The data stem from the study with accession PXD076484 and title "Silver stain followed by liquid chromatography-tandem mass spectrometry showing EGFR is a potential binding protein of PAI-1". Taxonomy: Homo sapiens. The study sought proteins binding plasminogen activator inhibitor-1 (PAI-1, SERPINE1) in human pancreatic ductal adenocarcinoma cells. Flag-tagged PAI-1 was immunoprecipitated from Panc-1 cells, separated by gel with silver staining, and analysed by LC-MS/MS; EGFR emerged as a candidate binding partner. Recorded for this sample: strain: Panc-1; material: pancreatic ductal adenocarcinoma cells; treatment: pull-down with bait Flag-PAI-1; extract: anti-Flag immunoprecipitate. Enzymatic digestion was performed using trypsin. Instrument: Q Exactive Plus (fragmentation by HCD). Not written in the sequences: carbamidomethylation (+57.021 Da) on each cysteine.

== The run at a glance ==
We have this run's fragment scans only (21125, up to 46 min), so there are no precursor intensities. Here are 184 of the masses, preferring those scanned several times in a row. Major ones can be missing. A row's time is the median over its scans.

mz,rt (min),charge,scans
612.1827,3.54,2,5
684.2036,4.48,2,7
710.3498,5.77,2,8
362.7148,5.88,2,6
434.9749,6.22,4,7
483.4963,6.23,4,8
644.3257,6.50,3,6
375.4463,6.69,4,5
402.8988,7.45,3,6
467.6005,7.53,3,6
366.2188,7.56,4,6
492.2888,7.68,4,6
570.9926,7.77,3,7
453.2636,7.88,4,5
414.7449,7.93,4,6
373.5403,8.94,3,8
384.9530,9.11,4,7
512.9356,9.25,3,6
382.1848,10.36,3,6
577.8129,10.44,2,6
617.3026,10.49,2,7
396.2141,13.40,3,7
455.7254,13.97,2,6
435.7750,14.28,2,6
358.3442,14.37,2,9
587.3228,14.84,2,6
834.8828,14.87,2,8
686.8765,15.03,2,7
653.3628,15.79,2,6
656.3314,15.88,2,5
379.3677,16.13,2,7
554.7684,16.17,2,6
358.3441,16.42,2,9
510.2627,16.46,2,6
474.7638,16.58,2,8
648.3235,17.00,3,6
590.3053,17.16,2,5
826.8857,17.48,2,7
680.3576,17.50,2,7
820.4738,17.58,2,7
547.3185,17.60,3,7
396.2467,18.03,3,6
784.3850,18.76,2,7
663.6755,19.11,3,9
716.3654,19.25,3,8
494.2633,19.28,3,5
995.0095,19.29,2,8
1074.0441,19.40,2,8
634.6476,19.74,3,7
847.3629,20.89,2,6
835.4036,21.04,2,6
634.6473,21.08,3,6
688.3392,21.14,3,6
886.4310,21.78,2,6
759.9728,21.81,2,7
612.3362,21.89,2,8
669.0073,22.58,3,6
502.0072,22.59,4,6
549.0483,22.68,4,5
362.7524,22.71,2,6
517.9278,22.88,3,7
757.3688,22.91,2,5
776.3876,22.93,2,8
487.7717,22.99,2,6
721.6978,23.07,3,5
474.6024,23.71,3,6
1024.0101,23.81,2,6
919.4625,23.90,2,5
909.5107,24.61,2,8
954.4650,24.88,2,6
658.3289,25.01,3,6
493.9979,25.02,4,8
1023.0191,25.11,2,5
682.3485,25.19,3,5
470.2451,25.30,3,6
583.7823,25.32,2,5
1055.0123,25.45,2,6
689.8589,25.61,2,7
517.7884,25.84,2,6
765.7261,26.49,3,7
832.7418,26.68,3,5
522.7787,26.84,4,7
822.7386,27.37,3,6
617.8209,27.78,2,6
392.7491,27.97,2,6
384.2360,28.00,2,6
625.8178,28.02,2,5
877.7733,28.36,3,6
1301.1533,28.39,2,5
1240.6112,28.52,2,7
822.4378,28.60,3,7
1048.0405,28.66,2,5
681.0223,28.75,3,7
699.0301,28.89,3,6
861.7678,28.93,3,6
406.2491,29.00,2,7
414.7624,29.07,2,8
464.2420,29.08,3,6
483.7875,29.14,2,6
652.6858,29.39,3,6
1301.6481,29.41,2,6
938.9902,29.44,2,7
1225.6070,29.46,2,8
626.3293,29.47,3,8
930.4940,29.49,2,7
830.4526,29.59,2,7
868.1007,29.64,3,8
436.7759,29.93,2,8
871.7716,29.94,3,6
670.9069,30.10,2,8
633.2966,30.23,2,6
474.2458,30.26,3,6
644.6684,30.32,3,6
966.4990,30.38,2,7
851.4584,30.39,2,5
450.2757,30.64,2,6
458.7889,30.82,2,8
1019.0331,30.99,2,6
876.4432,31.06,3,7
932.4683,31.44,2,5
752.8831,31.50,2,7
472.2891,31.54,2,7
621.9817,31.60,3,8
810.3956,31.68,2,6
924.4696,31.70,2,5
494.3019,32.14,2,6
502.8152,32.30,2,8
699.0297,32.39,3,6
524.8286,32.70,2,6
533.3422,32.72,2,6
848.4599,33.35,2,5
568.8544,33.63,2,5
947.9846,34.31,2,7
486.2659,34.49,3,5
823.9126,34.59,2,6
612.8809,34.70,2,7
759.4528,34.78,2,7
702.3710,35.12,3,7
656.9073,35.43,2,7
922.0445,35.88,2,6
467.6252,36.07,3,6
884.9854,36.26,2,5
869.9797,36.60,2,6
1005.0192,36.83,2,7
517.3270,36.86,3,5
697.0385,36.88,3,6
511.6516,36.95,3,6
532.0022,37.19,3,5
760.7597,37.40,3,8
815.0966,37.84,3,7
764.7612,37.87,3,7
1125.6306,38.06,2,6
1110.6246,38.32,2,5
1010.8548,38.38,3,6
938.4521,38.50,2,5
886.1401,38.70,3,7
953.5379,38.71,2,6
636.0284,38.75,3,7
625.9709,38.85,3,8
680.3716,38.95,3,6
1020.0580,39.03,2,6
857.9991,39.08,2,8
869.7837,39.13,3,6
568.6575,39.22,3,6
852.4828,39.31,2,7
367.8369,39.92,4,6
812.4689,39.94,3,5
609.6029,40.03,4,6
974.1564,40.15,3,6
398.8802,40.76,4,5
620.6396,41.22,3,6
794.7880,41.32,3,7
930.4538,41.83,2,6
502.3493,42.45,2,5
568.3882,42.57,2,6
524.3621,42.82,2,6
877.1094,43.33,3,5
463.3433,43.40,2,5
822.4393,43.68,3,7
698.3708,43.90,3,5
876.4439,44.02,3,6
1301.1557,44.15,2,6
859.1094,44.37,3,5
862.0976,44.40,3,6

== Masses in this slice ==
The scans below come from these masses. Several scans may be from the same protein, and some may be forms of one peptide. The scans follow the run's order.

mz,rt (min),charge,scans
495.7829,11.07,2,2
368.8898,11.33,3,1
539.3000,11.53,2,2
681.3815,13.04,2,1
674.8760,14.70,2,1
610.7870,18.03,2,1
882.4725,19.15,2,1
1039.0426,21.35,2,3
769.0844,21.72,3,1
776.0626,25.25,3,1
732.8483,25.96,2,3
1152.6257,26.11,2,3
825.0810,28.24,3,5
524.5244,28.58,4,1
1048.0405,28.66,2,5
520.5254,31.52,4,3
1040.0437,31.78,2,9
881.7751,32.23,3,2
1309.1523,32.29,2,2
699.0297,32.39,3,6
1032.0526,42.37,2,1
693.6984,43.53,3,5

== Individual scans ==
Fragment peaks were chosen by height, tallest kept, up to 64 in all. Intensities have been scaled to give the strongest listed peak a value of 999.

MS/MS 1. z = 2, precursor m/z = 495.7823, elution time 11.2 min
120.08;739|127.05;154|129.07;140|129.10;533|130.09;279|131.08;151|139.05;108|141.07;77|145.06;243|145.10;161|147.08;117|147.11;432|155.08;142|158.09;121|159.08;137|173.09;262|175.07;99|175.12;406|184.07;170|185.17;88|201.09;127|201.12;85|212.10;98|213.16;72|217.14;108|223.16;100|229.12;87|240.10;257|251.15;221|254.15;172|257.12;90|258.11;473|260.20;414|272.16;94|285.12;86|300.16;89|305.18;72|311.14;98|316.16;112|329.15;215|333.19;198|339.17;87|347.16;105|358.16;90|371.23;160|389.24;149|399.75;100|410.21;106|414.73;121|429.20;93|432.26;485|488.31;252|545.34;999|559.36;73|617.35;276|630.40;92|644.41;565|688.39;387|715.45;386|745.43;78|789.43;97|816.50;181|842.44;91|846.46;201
ID: SSTAVIVSAR
Assignment confidence: 0.99
Explained peaks: 545.34 -> y5, 644.41 -> y6, 432.26 -> y4, 258.11 -> b3-H2O, 175.12 -> y1, 715.45 -> y7, 329.15 -> b4-H2O, 333.19 -> y3, 816.50 -> y8, 254.15 -> int. TAV-H2O, 371.23 -> int. IVSA, 158.09 -> y1-NH3, 147.08 -> a2, 316.16 -> y3-NH3, 347.16 -> b4, 399.75 -> y8-H2O^2, 175.07 -> b2, 272.16 -> int. TAV

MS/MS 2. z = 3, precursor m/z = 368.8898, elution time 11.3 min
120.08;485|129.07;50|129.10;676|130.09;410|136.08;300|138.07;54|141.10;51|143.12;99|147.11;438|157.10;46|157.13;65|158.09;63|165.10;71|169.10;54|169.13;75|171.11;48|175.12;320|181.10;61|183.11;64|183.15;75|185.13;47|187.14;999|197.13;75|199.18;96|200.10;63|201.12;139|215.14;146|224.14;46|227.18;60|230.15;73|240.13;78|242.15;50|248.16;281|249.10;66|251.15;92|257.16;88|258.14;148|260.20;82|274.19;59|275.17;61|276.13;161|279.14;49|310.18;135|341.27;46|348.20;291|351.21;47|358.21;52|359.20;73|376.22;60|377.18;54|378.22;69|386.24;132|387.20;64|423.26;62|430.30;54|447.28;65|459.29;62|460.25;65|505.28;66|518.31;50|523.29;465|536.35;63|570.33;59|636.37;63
ID: PLHVAQALQK
Assignment confidence: 0.99
Explained peaks: 129.10 -> y1-H2O, 147.11 -> y1, 130.09 -> y1-NH3, 348.20 -> b3, 258.14 -> y2-NH3, 257.16 -> y2-H2O, 183.15 -> a2, 230.15 -> y4^2, 447.28 -> b4, 459.29 -> y4, 275.17 -> y2, 570.33 -> y5-NH3, 518.31 -> b5, 224.14 -> b4^2

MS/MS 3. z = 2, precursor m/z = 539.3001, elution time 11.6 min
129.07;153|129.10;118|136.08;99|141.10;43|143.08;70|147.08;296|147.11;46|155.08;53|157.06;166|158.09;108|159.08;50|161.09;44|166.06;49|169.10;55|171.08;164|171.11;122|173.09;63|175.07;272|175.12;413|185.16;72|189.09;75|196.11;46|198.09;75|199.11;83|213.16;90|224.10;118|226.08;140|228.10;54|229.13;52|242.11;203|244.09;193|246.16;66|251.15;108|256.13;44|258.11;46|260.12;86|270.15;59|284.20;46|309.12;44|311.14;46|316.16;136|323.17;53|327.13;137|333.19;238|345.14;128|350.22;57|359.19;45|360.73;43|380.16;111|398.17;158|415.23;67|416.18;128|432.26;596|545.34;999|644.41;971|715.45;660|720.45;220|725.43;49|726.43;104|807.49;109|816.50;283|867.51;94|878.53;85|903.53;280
Compared with scan 1, this peptide measures about 87.04 Da heavier. The peaks in common include that scan's b2, y1, y3, y4, y5, y6, y7 and y8.
ID: SSSTAVIVSAR
Assignment confidence: 0.99
Explained peaks: 545.34 -> y5, 644.41 -> y6, 715.45 -> y7, 432.26 -> y4, 175.12 -> y1, 147.08 -> a2, 816.50 -> y8, 903.53 -> y9, 175.07 -> b2, 333.19 -> y3, 242.11 -> int. STA-H2O, 244.09 -> b3-H2O, 157.06 -> b2-H2O, 171.08 -> int. ST-H2O, 316.16 -> y3-NH3, 416.18 -> b5-H2O, 345.14 -> b4-H2O, 171.11 -> int. AV, 158.09 -> y1-NH3, 213.16 -> int. VI, 260.12 -> int. STA, 189.09 -> int. ST, 185.16 -> int. VI-CO, 415.23 -> y4-NH3, 246.16 -> y2, 173.09 -> int. TA, 155.08 -> int. TA-H2O, 229.13 -> y2-NH3, 159.08 -> int. SA, 284.20 -> int. AVI, 359.19 -> int. STAV, 161.09 -> int. ST-CO

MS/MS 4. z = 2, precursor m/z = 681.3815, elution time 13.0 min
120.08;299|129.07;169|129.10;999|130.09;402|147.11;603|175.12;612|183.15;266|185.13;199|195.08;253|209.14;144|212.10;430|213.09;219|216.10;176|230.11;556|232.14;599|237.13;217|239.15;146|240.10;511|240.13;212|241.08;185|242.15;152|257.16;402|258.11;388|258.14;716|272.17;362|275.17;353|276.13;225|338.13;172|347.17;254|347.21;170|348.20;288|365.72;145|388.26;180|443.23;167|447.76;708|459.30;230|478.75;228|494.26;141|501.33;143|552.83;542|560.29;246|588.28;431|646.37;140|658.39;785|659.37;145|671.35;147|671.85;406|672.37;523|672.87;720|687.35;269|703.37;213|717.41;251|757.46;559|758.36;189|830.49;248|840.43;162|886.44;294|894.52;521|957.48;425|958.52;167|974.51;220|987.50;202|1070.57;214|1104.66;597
Compared with scan 2, the neutral mass is about 257.10 Da heavier. Shared peaks include scan 2's y1, y2 and y4.
ID: QEPLHVAQALQK
Assignment confidence: 0.99
Explained peaks: 129.10 -> y1-H2O, 658.39 -> y6, 672.87 -> prec-NH3^2, 258.14 -> y2-NH3, 447.76 -> y8^2, 147.11 -> y1, 1104.66 -> y10, 757.46 -> y7, 230.11 -> a2, 552.83 -> y10^2, 894.52 -> y8, 240.10 -> b2-H2O, 588.28 -> b5-NH3, 957.48 -> b9-NH3, 257.16 -> y2-H2O, 130.09 -> y1-NH3, 258.11 -> b2, 275.17 -> y2, 886.44 -> b8-NH3, 348.20 -> int. PLH, 687.35 -> b6-NH3, 459.30 -> y4, 478.75 -> b9-H2O^2, 974.51 -> b9, 237.13 -> int. HV, 1070.57 -> b10-NH3, 185.13 -> int. AL, 241.08 -> b2-NH3, 388.26 -> y3, 338.13 -> b3-NH3, 443.23 -> b8-H2O^2, 242.15 -> int. LQ, 209.14 -> int. HV-CO, 646.37 -> int. PLHVAQ

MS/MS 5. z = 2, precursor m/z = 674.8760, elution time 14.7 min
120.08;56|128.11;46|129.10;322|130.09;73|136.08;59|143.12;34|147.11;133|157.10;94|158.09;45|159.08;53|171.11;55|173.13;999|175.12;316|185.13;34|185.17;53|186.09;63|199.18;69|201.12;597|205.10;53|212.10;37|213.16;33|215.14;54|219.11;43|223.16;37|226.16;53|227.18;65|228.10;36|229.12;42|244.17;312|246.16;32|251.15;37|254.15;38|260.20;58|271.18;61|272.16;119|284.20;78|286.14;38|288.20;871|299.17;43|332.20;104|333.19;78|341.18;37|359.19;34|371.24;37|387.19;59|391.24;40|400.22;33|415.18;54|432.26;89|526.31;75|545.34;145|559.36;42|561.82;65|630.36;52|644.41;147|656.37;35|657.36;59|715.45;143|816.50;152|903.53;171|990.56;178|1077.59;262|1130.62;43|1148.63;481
Compared with scan 3, this peptide measures about 271.15 Da heavier. Shared peaks include that scan's y2, y3, y4, y5, y6, y7, y8 and y9.
ID: TVASSSTAVIVSAR
Assignment confidence: 0.99
Explained peaks: 173.13 -> a2, 201.12 -> b2, 1148.63 -> y12, 175.12 -> y1, 244.17 -> a3, 1077.59 -> y11, 990.56 -> y10, 903.53 -> y9, 816.50 -> y8, 644.41 -> y6, 545.34 -> y5, 715.45 -> y7, 272.16 -> b3, 432.26 -> y4, 333.19 -> y3, 284.20 -> int. AVI, 171.11 -> int. VA, 159.08 -> int. AS, 185.17 -> int. VI-CO, 158.09 -> y1-NH3, 1130.62 -> y12-H2O, 254.15 -> b3-H2O, 341.18 -> b4-H2O, 143.12 -> int. VA-CO, 359.19 -> b4, 213.16 -> int. VI, 246.16 -> y2

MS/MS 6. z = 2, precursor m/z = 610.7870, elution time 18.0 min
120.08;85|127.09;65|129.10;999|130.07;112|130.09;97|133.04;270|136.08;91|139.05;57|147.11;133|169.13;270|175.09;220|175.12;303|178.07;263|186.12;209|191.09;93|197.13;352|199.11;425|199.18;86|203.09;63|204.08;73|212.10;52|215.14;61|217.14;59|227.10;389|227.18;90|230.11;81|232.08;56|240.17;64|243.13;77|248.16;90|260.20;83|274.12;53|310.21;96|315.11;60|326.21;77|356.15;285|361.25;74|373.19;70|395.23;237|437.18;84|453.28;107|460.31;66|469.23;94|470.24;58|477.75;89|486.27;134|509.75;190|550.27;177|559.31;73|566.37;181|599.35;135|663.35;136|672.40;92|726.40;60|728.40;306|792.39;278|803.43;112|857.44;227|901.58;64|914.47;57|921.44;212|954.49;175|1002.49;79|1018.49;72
ID: MAPEEIIM(ox)DR
Assignment confidence: 0.99
Explained peaks: 728.40 -> y6-CH4SO, 175.12 -> y1, 792.39 -> y6, 857.44 -> y7-CH4SO, 175.09 -> a2, 921.44 -> y7, 509.75 -> y8^2, 550.27 -> y4, 954.49 -> y8-CH4SO, 663.35 -> y5, 599.35 -> y5-CH4SO, 486.27 -> y4-CH4SO, 477.75 -> y8-CH4SO^2, 437.18 -> y3, 1018.49 -> y8, 373.19 -> y3-CH4SO, 203.09 -> b2

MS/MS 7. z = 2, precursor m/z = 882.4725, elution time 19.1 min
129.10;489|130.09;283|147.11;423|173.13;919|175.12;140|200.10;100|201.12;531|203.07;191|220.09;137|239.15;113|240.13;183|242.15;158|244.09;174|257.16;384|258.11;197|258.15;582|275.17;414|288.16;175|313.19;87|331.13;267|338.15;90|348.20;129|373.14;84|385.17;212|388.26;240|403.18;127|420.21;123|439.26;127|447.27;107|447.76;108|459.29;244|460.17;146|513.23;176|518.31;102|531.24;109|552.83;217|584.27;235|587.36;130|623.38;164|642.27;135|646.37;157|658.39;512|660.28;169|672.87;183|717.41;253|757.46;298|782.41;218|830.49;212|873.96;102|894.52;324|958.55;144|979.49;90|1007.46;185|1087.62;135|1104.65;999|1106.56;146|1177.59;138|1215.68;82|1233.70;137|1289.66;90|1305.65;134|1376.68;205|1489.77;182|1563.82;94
Against scan 4, this peptide measures about 402.18 Da heavier. The peaks in common include scan 4's y3, y4, y6, y7, y8, y8^2, y10 and y10^2. Shifted by that mass: that scan's b2 to 660.28 (b6 here), b9 to 1376.68 (b13 here).
ID: SLSDQEPLHVAQALQK
Assignment confidence: 0.99
Explained peaks: 1104.65 -> y10, 173.13 -> a2, 258.15 -> y2-NH3, 201.12 -> b2, 658.39 -> y6, 129.10 -> y1-H2O, 147.11 -> y1, 275.17 -> y2, 257.16 -> y2-H2O, 894.52 -> y8, 757.46 -> y7, 130.09 -> y1-NH3, 331.13 -> int. SDQ, 459.29 -> y4, 388.26 -> y3, 782.41 -> y14^2, 552.83 -> y10^2, 385.17 -> b4-H2O, 1376.68 -> b13, 258.11 -> int. QE, 203.07 -> int. SD, 672.87 -> y12-NH3^2, 1489.77 -> b14, 513.23 -> b5-H2O, 288.16 -> b3, 244.09 -> int. DQ, 660.28 -> b6, 242.15 -> int. LQ, 646.37 -> int. PLHVAQ, 460.17 -> int. SDQE, 1177.59 -> b11, 1233.70 -> y11, 642.27 -> b6-H2O, 1087.62 -> y10-NH3, 1305.65 -> b12, 587.36 -> y5, 348.20 -> int. PLH, 403.18 -> b4, 531.24 -> b5, 447.76 -> y8^2, 447.27 -> int. PLHV, 873.96 -> prec-NH3^2, 518.31 -> int. PLHVA, 200.10 -> int. AQ, 1563.82 -> y14, 313.19 -> int. QAL, 373.14 -> int. DQE, 1215.68 -> y11-H2O

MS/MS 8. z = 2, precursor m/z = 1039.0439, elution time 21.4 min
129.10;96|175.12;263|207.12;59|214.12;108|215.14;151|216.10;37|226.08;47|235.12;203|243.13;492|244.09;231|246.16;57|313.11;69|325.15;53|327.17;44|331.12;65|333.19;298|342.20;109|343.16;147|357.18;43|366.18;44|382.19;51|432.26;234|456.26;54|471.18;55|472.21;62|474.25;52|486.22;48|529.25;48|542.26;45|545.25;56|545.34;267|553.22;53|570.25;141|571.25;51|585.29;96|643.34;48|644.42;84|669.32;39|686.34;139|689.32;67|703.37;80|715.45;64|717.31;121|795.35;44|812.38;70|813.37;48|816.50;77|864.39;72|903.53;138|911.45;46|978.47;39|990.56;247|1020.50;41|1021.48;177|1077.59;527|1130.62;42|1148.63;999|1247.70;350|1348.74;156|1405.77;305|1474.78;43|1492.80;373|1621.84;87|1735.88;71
Relative to scan 5, the neutral mass is about 728.34 Da heavier. Shared peaks include that scan's y5, y6, y7, y8, y9, y10, y11 and y12.
ID: IEVNESGTVASSSTAVIVSAR
Assignment confidence: 0.99
Explained peaks: 1148.63 -> y12, 1077.59 -> y11, 243.13 -> b2, 1492.80 -> y16, 1247.70 -> y13, 1405.77 -> y15, 333.19 -> y3, 545.34 -> y5, 175.12 -> y1, 990.56 -> y10, 432.26 -> y4, 244.09 -> int. NE, 1348.74 -> y14, 215.14 -> a2, 343.16 -> int. EVN, 903.53 -> y9, 342.20 -> b3, 214.12 -> int. VN, 585.29 -> b5, 1621.84 -> y17, 644.42 -> y6, 816.50 -> y8, 1735.88 -> y18, 812.38 -> b8-H2O, 313.11 -> int. NES-H2O, 331.12 -> int. NES, 715.45 -> y7, 246.16 -> y2, 325.15 -> int. EVN-H2O, 813.37 -> b8-NH3, 226.08 -> int. NE-H2O, 911.45 -> b9-H2O, 1474.78 -> y16-H2O, 1130.62 -> y12-H2O, 216.10 -> int. NE-CO

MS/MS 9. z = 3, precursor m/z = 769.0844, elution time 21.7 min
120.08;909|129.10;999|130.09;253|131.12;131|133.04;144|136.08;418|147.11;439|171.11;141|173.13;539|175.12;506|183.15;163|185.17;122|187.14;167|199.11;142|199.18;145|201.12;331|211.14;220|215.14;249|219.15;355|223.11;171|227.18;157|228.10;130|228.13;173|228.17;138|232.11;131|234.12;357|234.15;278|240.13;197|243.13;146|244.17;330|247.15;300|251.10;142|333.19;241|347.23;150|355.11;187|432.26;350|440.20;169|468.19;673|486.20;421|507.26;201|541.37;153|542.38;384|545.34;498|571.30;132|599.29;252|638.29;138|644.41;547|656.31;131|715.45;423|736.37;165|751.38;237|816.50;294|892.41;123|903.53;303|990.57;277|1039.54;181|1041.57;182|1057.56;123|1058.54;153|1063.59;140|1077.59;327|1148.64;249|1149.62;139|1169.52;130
ID: VKIEVNESGTVASSSTAVIVSAR with an M+1 precursor
Assignment confidence: 0.80
Close rivals: VKIEVN(deam)ESGTVASSSTAVIVSAR (0.05)
The extra dalton could be deamidation or an isotope peak.
Explained peaks, assuming the first: 644.41 -> y6, 175.12 -> y1, 545.34 -> y5, 715.45 -> y7, 432.26 -> y4, 1077.59 -> y11, 903.53 -> y9, 816.50 -> y8, 990.57 -> y10, 1148.64 -> y12, 333.19 -> y3, 211.14 -> b2-NH3, 1039.54 -> b10-H2O, 736.37 -> b15-NH3^2, 228.17 -> b2, 1057.56 -> b10

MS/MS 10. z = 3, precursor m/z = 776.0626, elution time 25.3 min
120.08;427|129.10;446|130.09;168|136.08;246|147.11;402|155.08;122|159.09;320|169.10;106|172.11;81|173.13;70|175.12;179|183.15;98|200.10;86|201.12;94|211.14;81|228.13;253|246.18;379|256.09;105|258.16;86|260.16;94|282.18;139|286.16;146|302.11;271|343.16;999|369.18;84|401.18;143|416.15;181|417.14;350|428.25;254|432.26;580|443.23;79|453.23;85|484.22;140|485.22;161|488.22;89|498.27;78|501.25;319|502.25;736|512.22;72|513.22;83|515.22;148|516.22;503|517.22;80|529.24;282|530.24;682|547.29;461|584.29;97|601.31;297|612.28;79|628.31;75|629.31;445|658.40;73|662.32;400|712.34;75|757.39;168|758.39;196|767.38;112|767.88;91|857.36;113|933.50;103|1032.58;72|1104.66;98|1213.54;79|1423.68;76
ID: QADFTSLSDQEPLHVAQALQK
Assignment confidence: 0.35
Close rivals: something else (0.65)
Explained peaks: 129.10 -> y1-H2O, 120.08 -> imm. F, 147.11 -> y1, 130.09 -> y1-NH3, 1104.66 -> y10, 200.10 -> b2, 172.11 -> a2, 658.40 -> y6

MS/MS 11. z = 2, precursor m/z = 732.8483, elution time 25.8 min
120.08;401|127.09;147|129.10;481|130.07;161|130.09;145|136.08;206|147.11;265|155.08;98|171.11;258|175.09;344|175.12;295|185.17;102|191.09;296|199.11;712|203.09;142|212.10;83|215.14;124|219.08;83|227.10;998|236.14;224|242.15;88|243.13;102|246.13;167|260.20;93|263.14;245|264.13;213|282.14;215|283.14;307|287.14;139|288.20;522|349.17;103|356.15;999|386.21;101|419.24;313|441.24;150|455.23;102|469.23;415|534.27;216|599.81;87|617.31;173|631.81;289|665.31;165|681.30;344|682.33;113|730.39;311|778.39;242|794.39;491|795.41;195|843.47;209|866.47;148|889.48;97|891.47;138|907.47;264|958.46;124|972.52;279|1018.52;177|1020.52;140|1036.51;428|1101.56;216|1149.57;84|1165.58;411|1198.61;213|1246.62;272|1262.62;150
Compared with scan 6, the neutral mass is about 244.12 Da heavier. The peaks in common include scan 6's b2. Shifted by that mass: that scan's y1 to 419.24 (y3 here), y3 to 681.30 (y5 here), y4 to 794.39 (y6 here), y5 to 907.47 (y7 here), y6 to 1036.51 (y8 here).
ID: MAPEEIIM(ox)DRPF
Assignment confidence: 0.90
Close rivals: M(ox)APEEIIMDRPF (0.10)
The doubt is over which residue is modified.
Explained peaks, assuming the first: 356.15 -> int. PEE, 794.39 -> y6, 1036.51 -> y8, 469.23 -> int. PEEI, 120.08 -> imm. F, 681.30 -> y5, 175.09 -> a2, 419.24 -> y3, 730.39 -> y6-CH4SO, 631.81 -> y10^2, 972.52 -> y8-CH4SO, 907.47 -> y7, 263.14 -> y2, 534.27 -> y4, 1101.56 -> y9-CH4SO, 1198.61 -> y10-CH4SO, 843.47 -> y7-CH4SO, 617.31 -> y5-CH4SO, 1262.62 -> y10, 203.09 -> b2, 599.81 -> y10-CH4SO^2

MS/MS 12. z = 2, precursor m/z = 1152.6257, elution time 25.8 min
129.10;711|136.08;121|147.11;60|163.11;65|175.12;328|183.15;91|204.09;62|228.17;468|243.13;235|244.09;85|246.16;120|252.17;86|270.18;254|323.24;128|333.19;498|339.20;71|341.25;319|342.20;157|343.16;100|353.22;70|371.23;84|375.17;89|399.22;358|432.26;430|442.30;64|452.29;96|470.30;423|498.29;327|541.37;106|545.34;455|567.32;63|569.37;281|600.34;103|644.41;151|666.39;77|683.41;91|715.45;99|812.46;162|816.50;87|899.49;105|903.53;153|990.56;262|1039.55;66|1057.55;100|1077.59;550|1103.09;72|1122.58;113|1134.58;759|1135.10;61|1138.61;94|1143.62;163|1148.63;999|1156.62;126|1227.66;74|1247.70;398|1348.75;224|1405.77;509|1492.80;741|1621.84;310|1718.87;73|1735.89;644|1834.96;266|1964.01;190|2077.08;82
Relative to scan 8, the neutral mass is about 227.16 Da heavier. Shared peaks include scan 8's y11, y12, y13, y14, y15, y16, y17 and y18. Shifted by that mass: scan 8's b2 to 470.30 (b4 here), b3 to 569.37 (b5 here), b5 to 812.46 (b7 here).
ID: VKIEVNESGTVASSSTAVIVSAR
Assignment confidence: 0.99
Explained peaks: 1148.63 -> y12, 1492.80 -> y16, 1735.89 -> y18, 1077.59 -> y11, 1405.77 -> y15, 333.19 -> y3, 228.17 -> b2, 545.34 -> y5, 432.26 -> y4, 470.30 -> b4, 1247.70 -> y13, 175.12 -> y1, 341.25 -> b3, 1621.84 -> y17, 569.37 -> b5, 1834.96 -> y19, 990.56 -> y10, 243.13 -> int. IE, 1348.75 -> y14, 1964.01 -> y20, 1143.62 -> prec-H2O^2, 812.46 -> b7, 342.20 -> int. IEV, 903.53 -> y9, 644.41 -> y6, 323.24 -> b3-H2O, 1156.62 -> b11, 246.16 -> y2, 541.37 -> a5, 899.49 -> b8, 1057.55 -> b10, 343.16 -> int. EVN, 715.45 -> y7, 452.29 -> b4-H2O, 1138.61 -> b11-H2O, 683.41 -> b6, 816.50 -> y8, 244.09 -> int. NE, 371.23 -> int. KIE, 2077.08 -> y21, 666.39 -> b6-NH3, 1227.66 -> b12, 1718.87 -> y18-NH3, 1103.09 -> y22^2, 353.22 -> int. KIE-H2O, 1039.55 -> b10-H2O, 442.30 -> a4

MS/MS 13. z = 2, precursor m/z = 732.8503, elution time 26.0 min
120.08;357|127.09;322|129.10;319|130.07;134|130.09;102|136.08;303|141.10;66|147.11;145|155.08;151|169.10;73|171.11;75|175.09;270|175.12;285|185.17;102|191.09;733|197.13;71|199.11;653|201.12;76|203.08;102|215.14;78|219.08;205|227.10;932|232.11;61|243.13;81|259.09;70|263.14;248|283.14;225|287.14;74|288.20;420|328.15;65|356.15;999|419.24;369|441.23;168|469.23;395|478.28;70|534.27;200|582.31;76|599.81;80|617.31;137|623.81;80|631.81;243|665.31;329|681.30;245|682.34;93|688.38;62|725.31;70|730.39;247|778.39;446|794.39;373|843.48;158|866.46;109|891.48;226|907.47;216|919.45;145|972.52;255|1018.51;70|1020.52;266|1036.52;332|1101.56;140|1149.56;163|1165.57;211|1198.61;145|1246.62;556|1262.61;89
The same precursor as scan 11 and at about the same time. Shared peaks include scan 11's y3, y4, y5, y6, y7, y8, y10 and y10^2.
ID: MAPEEIIM(ox)DRPF
Assignment confidence: 0.55
Close rivals: M(ox)APEEIIMDRPF (0.45)
The doubt is over which residue is modified.
Explained peaks, assuming the first: 356.15 -> int. PEE, 469.23 -> int. PEEI, 794.39 -> y6, 419.24 -> y3, 120.08 -> imm. F, 1036.52 -> y8, 175.09 -> a2, 972.52 -> y8-CH4SO, 263.14 -> y2, 730.39 -> y6-CH4SO, 681.30 -> y5, 631.81 -> y10^2, 907.47 -> y7, 1165.57 -> y9, 534.27 -> y4, 843.48 -> y7-CH4SO, 1198.61 -> y10-CH4SO, 1101.56 -> y9-CH4SO, 617.31 -> y5-CH4SO, 203.08 -> b2, 1262.61 -> y10, 599.81 -> y10-CH4SO^2, 582.31 -> int. PEEII, 1018.51 -> y8-H2O

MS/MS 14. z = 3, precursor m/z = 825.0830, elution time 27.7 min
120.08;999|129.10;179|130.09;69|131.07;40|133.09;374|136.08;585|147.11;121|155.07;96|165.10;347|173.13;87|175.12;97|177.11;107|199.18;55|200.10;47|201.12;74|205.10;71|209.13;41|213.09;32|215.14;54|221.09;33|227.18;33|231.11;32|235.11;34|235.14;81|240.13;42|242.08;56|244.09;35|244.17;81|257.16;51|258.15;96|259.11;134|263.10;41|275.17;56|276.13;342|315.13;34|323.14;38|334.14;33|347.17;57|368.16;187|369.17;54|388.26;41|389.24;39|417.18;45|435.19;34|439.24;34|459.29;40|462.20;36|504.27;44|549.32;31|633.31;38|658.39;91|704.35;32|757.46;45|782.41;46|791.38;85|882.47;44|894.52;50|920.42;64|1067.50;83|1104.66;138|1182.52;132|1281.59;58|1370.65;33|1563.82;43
Against scan 7, the neutral mass is about 709.30 Da heavier. Recurring here: scan 7's y3, y4, y6, y7, y8, y10, y14 and y14^2.
ID: FQADFTSLSDQEPLHVAQALQK
Assignment confidence: 0.99
Explained peaks: 120.08 -> imm. F, 276.13 -> b2, 129.10 -> y1-H2O, 1104.66 -> y10, 259.11 -> b2-NH3, 147.11 -> y1, 258.15 -> y2-NH3, 658.39 -> y6, 130.09 -> y1-NH3, 347.17 -> b3, 275.17 -> y2, 257.16 -> y2-H2O, 894.52 -> y8, 782.41 -> y14^2, 757.46 -> y7, 882.47 -> y16^2, 1563.82 -> y14, 388.26 -> y3, 459.29 -> y4, 462.20 -> b4, 315.13 -> int. QAD, 435.19 -> int. ADFT, 334.14 -> int. ADF

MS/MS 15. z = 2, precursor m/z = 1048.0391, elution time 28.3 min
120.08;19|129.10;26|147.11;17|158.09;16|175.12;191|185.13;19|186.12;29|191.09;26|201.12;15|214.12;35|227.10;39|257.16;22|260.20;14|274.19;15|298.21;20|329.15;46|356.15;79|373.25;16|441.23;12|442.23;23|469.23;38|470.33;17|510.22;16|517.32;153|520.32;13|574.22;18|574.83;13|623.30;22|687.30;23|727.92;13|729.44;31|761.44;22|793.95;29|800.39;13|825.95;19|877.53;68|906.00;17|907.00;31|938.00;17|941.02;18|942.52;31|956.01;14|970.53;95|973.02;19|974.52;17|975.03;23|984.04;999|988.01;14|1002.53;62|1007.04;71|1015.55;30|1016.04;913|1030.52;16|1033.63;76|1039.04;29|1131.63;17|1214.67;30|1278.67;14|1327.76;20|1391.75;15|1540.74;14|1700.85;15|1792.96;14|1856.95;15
ID: M(ox)APEEIIM(ox)DRPFLFVVR
Assignment confidence: 0.99
Explained peaks: 1016.04 -> prec-CH4SO^2, 175.12 -> y1, 517.32 -> y8^2, 356.15 -> int. PEE, 1033.63 -> y8, 877.53 -> y7, 469.23 -> int. PEEI, 942.52 -> y16-CH4SO^2, 729.44 -> y12-CH4SO^2, 793.95 -> y13-CH4SO^2, 1039.04 -> prec-H2O^2, 191.09 -> a2, 687.30 -> b6, 975.03 -> y16^2 isotope, 623.30 -> b6-CH4SO, 761.44 -> y12^2, 257.16 -> y2-NH3, 120.08 -> imm. F, 825.95 -> y13^2, 574.22 -> b5, 974.52 -> y16^2, 1131.63 -> y9-NH3, 510.22 -> b5-CH4SO, 158.09 -> y1-NH3, 373.25 -> y3, 274.19 -> y2, 1391.75 -> y11-NH3, 1856.95 -> b16-CH4SO, 1278.67 -> y10-NH3, 800.39 -> b7, 574.83 -> y9^2, 520.32 -> y4
Further peaks fit a co-eluting peptide: NVDLLSDMVQEHDEPILK, 2+, precursor 1048.02. Ions: 147.11 -> y1, 214.12 -> b2, 260.20 -> y2, 329.15 -> b3, 442.23 -> b4, 470.33 -> y4, 1540.74 -> y13

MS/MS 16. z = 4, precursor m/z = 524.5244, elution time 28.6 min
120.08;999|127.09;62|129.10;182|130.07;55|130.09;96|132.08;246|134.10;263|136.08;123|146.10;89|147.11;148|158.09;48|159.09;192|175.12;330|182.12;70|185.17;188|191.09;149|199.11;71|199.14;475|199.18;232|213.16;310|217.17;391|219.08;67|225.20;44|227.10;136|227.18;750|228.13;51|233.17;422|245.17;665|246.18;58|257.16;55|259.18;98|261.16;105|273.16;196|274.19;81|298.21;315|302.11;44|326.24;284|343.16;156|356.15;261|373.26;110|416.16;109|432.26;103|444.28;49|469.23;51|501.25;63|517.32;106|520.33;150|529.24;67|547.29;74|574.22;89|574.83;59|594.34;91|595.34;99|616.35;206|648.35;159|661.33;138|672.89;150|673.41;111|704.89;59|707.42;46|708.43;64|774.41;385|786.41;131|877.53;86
The same neutral mass as scan 15, at another charge and at about the same time. Shared peaks include scan 15's b5, y1, y2, y3, y4, y7, y8^2 and y9^2.
ID: M(ox)APEEIIM(ox)DRPFLFVVR
Assignment confidence: 0.99
Explained peaks: 120.08 -> imm. F, 175.12 -> y1, 356.15 -> int. PEE, 616.35 -> y10-CH4SO^2, 648.35 -> y10^2, 520.33 -> y4, 672.89 -> y11-CH4SO^2, 191.09 -> a2, 373.26 -> y3, 517.32 -> y8^2, 574.22 -> b5, 877.53 -> y7, 274.19 -> y2, 219.08 -> b2, 574.83 -> y9^2, 704.89 -> y11^2, 257.16 -> y2-NH3, 469.23 -> int. PEEI, 158.09 -> y1-NH3

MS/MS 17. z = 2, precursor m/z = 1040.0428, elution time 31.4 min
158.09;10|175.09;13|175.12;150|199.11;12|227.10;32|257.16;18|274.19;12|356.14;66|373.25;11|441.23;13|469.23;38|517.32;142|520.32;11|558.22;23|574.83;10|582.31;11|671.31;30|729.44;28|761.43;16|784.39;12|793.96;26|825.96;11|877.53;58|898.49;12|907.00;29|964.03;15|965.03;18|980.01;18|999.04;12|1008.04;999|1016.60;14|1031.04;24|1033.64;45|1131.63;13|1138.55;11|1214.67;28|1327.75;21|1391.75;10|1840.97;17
Relative to scan 15, the neutral mass is about 15.99 Da lighter. Recurring here: scan 15's y2, y3, y4, y7, y8^2, y9^2, y12^2 and y13^2. Shifted by that mass: scan 15's b5 to 558.22, b6 to 671.31, b7 to 784.39.
ID: MAPEEIIM(ox)DRPFLFVVR
Assignment confidence: 0.99
Explained peaks: 1008.04 -> prec-CH4SO^2, 175.12 -> y1, 517.32 -> y8^2, 356.14 -> int. PEE, 877.53 -> y7, 469.23 -> int. PEEI, 671.31 -> b6, 729.44 -> y12-CH4SO^2, 793.96 -> y13-CH4SO^2, 1031.04 -> prec-H2O^2, 558.22 -> b5, 257.16 -> y2-NH3, 1840.97 -> b16-CH4SO, 761.43 -> y12^2, 1016.60 -> y8-NH3, 175.09 -> a2, 1131.63 -> y9-NH3, 274.19 -> y2, 784.39 -> b7, 825.96 -> y13^2, 520.32 -> y4, 582.31 -> int. PEEII, 1138.55 -> b10-CH4SO, 373.25 -> y3, 158.09 -> y1-NH3, 574.83 -> y9^2, 1391.75 -> y11-NH3

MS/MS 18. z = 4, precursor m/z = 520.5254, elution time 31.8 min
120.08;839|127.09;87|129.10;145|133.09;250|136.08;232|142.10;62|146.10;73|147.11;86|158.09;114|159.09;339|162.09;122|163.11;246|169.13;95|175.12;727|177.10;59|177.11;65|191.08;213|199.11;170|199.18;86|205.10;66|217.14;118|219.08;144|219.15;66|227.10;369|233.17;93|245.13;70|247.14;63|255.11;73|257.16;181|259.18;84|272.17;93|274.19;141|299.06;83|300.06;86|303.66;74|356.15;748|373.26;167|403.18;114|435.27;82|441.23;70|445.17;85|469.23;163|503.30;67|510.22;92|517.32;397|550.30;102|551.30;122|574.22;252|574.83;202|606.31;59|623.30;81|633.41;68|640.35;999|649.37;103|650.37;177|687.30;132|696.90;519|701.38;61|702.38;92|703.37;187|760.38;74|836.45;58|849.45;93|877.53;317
The same neutral mass as scan 17, in a different charge state and at about the same time. A modification may sit on another residue here, which would move the fragments between the two sites. Shared peaks include scan 17's y1, y2, y3, y7, y8^2 and y9^2.
ID: M(ox)APEEIIMDRPFLFVVR
Assignment confidence: 0.99
Explained peaks: 640.35 -> y10^2, 120.08 -> imm. F, 356.15 -> int. PEE, 175.12 -> y1, 696.90 -> y11^2, 517.32 -> y8^2, 227.10 -> int. PE, 877.53 -> y7, 574.22 -> b5, 191.08 -> a2, 574.83 -> y9^2, 257.16 -> y2-NH3, 199.11 -> int. PE-CO, 373.26 -> y3, 469.23 -> int. PEEI, 219.08 -> b2, 274.19 -> y2, 687.30 -> b6, 217.14 -> int. IM-CO, 403.18 -> int. MDR, 158.09 -> y1-NH3, 510.22 -> b5-CH4SO, 445.17 -> b4, 623.30 -> b6-CH4SO, 245.13 -> int. IM, 633.41 -> y5, 503.30 -> y4-NH3, 219.15 -> int. FV-CO, 247.14 -> int. FV

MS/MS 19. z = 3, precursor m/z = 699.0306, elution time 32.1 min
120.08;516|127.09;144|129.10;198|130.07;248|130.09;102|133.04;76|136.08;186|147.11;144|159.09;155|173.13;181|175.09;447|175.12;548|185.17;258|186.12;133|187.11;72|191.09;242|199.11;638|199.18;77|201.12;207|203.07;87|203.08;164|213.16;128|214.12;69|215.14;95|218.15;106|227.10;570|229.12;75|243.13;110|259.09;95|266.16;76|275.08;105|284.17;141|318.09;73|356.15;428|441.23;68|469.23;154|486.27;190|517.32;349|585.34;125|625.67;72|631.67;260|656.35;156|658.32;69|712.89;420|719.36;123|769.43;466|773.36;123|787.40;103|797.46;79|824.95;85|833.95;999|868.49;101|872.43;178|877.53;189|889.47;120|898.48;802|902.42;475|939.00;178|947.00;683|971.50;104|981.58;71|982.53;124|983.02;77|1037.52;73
Compared with scan 17, this peptide measures about 16.00 Da heavier. The peaks in common include scan 17's y1. Shifted by that mass, divided by the ion's charge: scan 17's y12^2 to 769.43, y13^2 to 833.95.
ID: MAPEEIIM(ox)DRP(ox)FLFVVR
Assignment confidence: 0.99
Explained peaks: 833.95 -> y13^2, 898.48 -> y14^2, 947.00 -> y15^2, 175.12 -> y1, 120.08 -> imm. F, 769.43 -> y12^2, 175.09 -> a2, 356.15 -> int. PEE, 712.89 -> y11^2, 631.67 -> y15^3, 203.08 -> b2, 656.35 -> y10^2, 469.23 -> int. PEEI, 889.47 -> y14-H2O^2, 824.95 -> y13-H2O^2

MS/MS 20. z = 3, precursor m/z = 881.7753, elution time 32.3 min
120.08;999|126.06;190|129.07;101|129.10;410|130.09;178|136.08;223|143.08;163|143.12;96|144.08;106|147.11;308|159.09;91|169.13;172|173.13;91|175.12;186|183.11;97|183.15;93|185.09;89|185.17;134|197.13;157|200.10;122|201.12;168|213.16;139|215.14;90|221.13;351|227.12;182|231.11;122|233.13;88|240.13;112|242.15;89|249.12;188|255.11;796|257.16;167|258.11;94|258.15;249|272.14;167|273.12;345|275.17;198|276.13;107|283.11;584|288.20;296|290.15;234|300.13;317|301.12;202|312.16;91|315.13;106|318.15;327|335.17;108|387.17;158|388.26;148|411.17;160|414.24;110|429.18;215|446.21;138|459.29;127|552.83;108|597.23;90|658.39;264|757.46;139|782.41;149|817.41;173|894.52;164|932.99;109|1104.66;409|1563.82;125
Against scan 14, the neutral mass is about 170.08 Da heavier. Recurring here: that scan's y3, y4, y6, y7, y8, y10, y14 and y14^2. Shifted by that mass: that scan's b2 to 446.21 (b3 here).
ID: (ac)-QFQADFTSLSDQEPLHVAQALQK
Assignment confidence: 0.65
Close rivals: something else (0.35)
Explained peaks: 120.08 -> imm. F, 129.10 -> y1-H2O, 1104.66 -> y10, 221.13 -> int. FT-CO, 318.15 -> b2, 300.13 -> b2-H2O, 147.11 -> y1, 658.39 -> y6, 258.15 -> y2-NH3, 290.15 -> a2, 429.18 -> b3-NH3, 301.12 -> b2-NH3, 275.17 -> y2, 249.12 -> int. FT, 130.09 -> y1-NH3, 201.12 -> int. SL, 257.16 -> y2-H2O, 894.52 -> y8, 143.08 -> a1, 782.41 -> y14^2, 388.26 -> y3, 757.46 -> y7, 446.21 -> b3, 459.29 -> y4, 1563.82 -> y14, 200.10 -> int. QA, 231.11 -> int. FT-H2O, 932.99 -> y17^2, 552.83 -> y10^2, 276.13 -> int. FQ, 315.13 -> int. QAD, 183.11 -> int. SL-H2O, 258.11 -> int. QE, 173.13 -> int. SL-CO, 242.15 -> int. LQ

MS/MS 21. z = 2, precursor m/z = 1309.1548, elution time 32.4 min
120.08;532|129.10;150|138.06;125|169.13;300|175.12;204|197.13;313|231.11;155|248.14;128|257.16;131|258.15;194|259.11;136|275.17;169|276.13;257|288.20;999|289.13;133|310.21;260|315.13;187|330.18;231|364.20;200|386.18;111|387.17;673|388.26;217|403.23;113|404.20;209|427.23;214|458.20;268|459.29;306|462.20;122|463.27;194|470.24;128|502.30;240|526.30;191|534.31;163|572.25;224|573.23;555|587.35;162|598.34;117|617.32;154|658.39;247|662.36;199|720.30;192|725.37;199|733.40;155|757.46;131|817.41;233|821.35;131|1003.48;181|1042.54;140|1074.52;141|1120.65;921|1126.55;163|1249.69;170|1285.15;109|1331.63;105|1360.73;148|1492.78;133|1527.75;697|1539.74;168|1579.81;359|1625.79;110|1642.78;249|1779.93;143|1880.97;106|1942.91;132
Compared with scan 14, the neutral mass is about 144.07 Da heavier. Shared peaks include that scan's y2, y3, y4, y6 and y7.
ID: QFQADFTSLSDQEPLH(ox)VAQALQK
Assignment confidence: 0.65
Close rivals: QFQADFTSLSDQEP(ox)LHVAQALQK (0.10); something else (0.25)
The doubt is over which residue is modified.
Explained peaks, assuming the first: 1120.65 -> y10, 387.17 -> b3-NH3, 573.23 -> b5-NH3, 120.08 -> imm. F, 1579.81 -> y14, 459.29 -> y4, 458.20 -> b4-NH3, 276.13 -> b2, 658.39 -> y6, 572.25 -> b5-H2O, 388.26 -> y3, 404.20 -> b3, 364.20 -> int. PLH(ox), 662.36 -> int. PLH(ox)VAQ, 463.27 -> int. PLH(ox)V, 258.15 -> y2-NH3, 720.30 -> b6-NH3, 315.13 -> int. QAD, 1249.69 -> y11, 275.17 -> y2, 534.31 -> int. PLH(ox)VA, 587.35 -> y5, 129.10 -> y1-H2O, 1360.73 -> y12-NH3, 1779.93 -> y16, 259.11 -> b2-NH3, 1492.78 -> y13, 757.46 -> y7, 821.35 -> b7-NH3, 257.16 -> y2-H2O, 248.14 -> a2, 462.20 -> int. FQAD, 386.18 -> b3-H2O, 1880.97 -> y17

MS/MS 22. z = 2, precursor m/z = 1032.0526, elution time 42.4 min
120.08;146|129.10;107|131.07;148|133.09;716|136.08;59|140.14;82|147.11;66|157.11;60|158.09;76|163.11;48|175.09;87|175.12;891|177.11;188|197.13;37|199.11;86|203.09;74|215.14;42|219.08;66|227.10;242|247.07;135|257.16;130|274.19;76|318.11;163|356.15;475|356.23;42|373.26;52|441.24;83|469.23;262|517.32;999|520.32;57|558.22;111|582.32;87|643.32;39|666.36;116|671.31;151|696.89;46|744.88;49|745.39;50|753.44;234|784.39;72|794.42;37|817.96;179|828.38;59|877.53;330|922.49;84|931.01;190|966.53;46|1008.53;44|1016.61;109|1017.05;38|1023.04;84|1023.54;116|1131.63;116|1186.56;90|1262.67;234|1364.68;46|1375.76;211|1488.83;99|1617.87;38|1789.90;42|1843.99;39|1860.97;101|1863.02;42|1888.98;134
Compared with scan 17, this peptide measures about 15.98 Da lighter. Shared peaks include scan 17's b6, b7, y1, y2, y3, y4, y7 and y8^2. Moved by the same mass, divided by the ion's charge: scan 17's y12^2 to 753.44, y13^2 to 817.96.
ID: MAPEEIIMDRPFLFVVR
Assignment confidence: 0.90
Explained peaks: 517.32 -> y8^2, 175.12 -> y1, 356.15 -> int. PEE, 877.53 -> y7, 469.23 -> int. PEEI, 227.10 -> int. PE, 753.44 -> y12^2, 1262.67 -> y10-NH3, 1375.76 -> y11-NH3, 931.01 -> y15^2, 817.96 -> y13^2, 671.31 -> b6, 120.08 -> imm. F, 247.07 -> int. MD, 1888.98 -> b16, 257.16 -> y2-NH3, 1023.54 -> prec-NH3^2, 1131.63 -> y9-NH3, 558.22 -> b5, 1016.61 -> y8-NH3, 1860.97 -> a16, 1488.83 -> y12-NH3, 1186.56 -> b10, 582.32 -> int. PEEII, 199.11 -> int. PE-CO, 922.49 -> y15-NH3^2, 1023.04 -> prec-H2O^2, 158.09 -> y1-NH3, 274.19 -> y2, 203.09 -> b2, 784.39 -> b7, 219.08 -> int. MD-CO, 157.11 -> y1-H2O, 520.32 -> y4, 373.26 -> y3, 696.89 -> y11^2, 966.53 -> y16^2, 356.23 -> y3-NH3, 1789.90 -> b15, 643.32 -> a6, 1843.99 -> y15-NH3, 1617.87 -> y13-NH3

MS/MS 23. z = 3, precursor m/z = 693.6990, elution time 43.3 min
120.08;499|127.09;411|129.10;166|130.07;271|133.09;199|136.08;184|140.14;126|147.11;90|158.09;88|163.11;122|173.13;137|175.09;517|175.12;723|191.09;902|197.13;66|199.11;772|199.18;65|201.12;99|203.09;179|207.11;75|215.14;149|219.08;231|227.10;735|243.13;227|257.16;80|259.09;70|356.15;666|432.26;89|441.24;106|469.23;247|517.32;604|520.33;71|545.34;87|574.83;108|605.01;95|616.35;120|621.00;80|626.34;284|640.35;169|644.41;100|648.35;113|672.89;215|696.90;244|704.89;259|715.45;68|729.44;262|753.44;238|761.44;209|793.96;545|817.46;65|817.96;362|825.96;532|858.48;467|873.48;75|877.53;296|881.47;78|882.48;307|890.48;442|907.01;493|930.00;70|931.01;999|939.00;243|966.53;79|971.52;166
Same neutral mass as scan 18, at another charge, but 12 min later. Recurring here: that scan's b2, y1, y7, y8^2, y9^2, y10^2 and y11^2.
ID: M(ox)APEEIIMDRPFLFVVR
Assignment confidence: 0.95
Close rivals: MAPEEIIM(ox)DRPFLFVVR (0.05)
The doubt is over which residue is modified.
Explained peaks, assuming the first: 931.01 -> y15^2, 191.09 -> a2, 175.12 -> y1, 356.15 -> int. PEE, 517.32 -> y8^2, 120.08 -> imm. F, 817.96 -> y13^2, 882.48 -> y14^2, 877.53 -> y7, 469.23 -> int. PEEI, 696.90 -> y11^2, 753.44 -> y12^2, 219.08 -> b2, 640.35 -> y10^2, 574.83 -> y9^2, 158.09 -> y1-NH3, 621.00 -> y15^3, 257.16 -> y2-NH3, 966.53 -> y16^2, 873.48 -> y14-H2O^2, 520.33 -> y4

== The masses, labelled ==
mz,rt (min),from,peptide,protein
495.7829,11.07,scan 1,SSTAVIVSAR,SERPINE1
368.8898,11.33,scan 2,PLHVAQALQK,SERPINE1
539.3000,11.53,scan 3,SSSTAVIVSAR,SERPINE1
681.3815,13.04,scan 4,QEPLHVAQALQK,SERPINE1
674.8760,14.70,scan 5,TVASSSTAVIVSAR,SERPINE1
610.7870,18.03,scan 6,MAPEEIIM(ox)DR,SERPINE1
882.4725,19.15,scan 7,SLSDQEPLHVAQALQK,SERPINE1
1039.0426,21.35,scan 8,IEVNESGTVASSSTAVIVSAR,SERPINE1
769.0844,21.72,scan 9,VKIEVNESGTVASSSTAVIVSAR with an M+1 precursor (uncertain),SERPINE1
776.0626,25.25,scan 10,QADFTSLSDQEPLHVAQALQK (only a guess),"SERPINE1, if the peptide is right"
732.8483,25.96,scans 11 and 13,MAPEEIIM(ox)DRPF (site uncertain),SERPINE1
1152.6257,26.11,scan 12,VKIEVNESGTVASSSTAVIVSAR,SERPINE1
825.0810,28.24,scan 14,FQADFTSLSDQEPLHVAQALQK,SERPINE1
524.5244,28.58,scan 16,M(ox)APEEIIM(ox)DRPFLFVVR,SERPINE1
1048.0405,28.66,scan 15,M(ox)APEEIIM(ox)DRPFLFVVR,SERPINE1
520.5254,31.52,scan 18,M(ox)APEEIIMDRPFLFVVR,SERPINE1
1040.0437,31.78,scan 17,MAPEEIIM(ox)DRPFLFVVR,SERPINE1
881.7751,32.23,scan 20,(ac)-QFQADFTSLSDQEPLHVAQALQK (uncertain),"SERPINE1, if the peptide is right"
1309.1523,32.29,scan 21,QFQADFTSLSDQEPLH(ox)VAQALQK (uncertain),"SERPINE1, if the peptide is right"
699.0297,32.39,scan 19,MAPEEIIM(ox)DRP(ox)FLFVVR,SERPINE1
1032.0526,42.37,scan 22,MAPEEIIMDRPFLFVVR,SERPINE1
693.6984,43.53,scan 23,M(ox)APEEIIMDRPFLFVVR (site uncertain),SERPINE1

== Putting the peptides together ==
- Scans 1, 2, 3, 4, 5, 6, 7, 8, 9, 11, 12, 13, 14, 15, 16, 17, 18, 19, 22 and 23: 12 peptides of Plasminogen activator inhibitor 1 (SERPINE1, P05121). These scans cover residues 325-386 of its 402 residues. Scans 10, 20 and 21 may belong here too.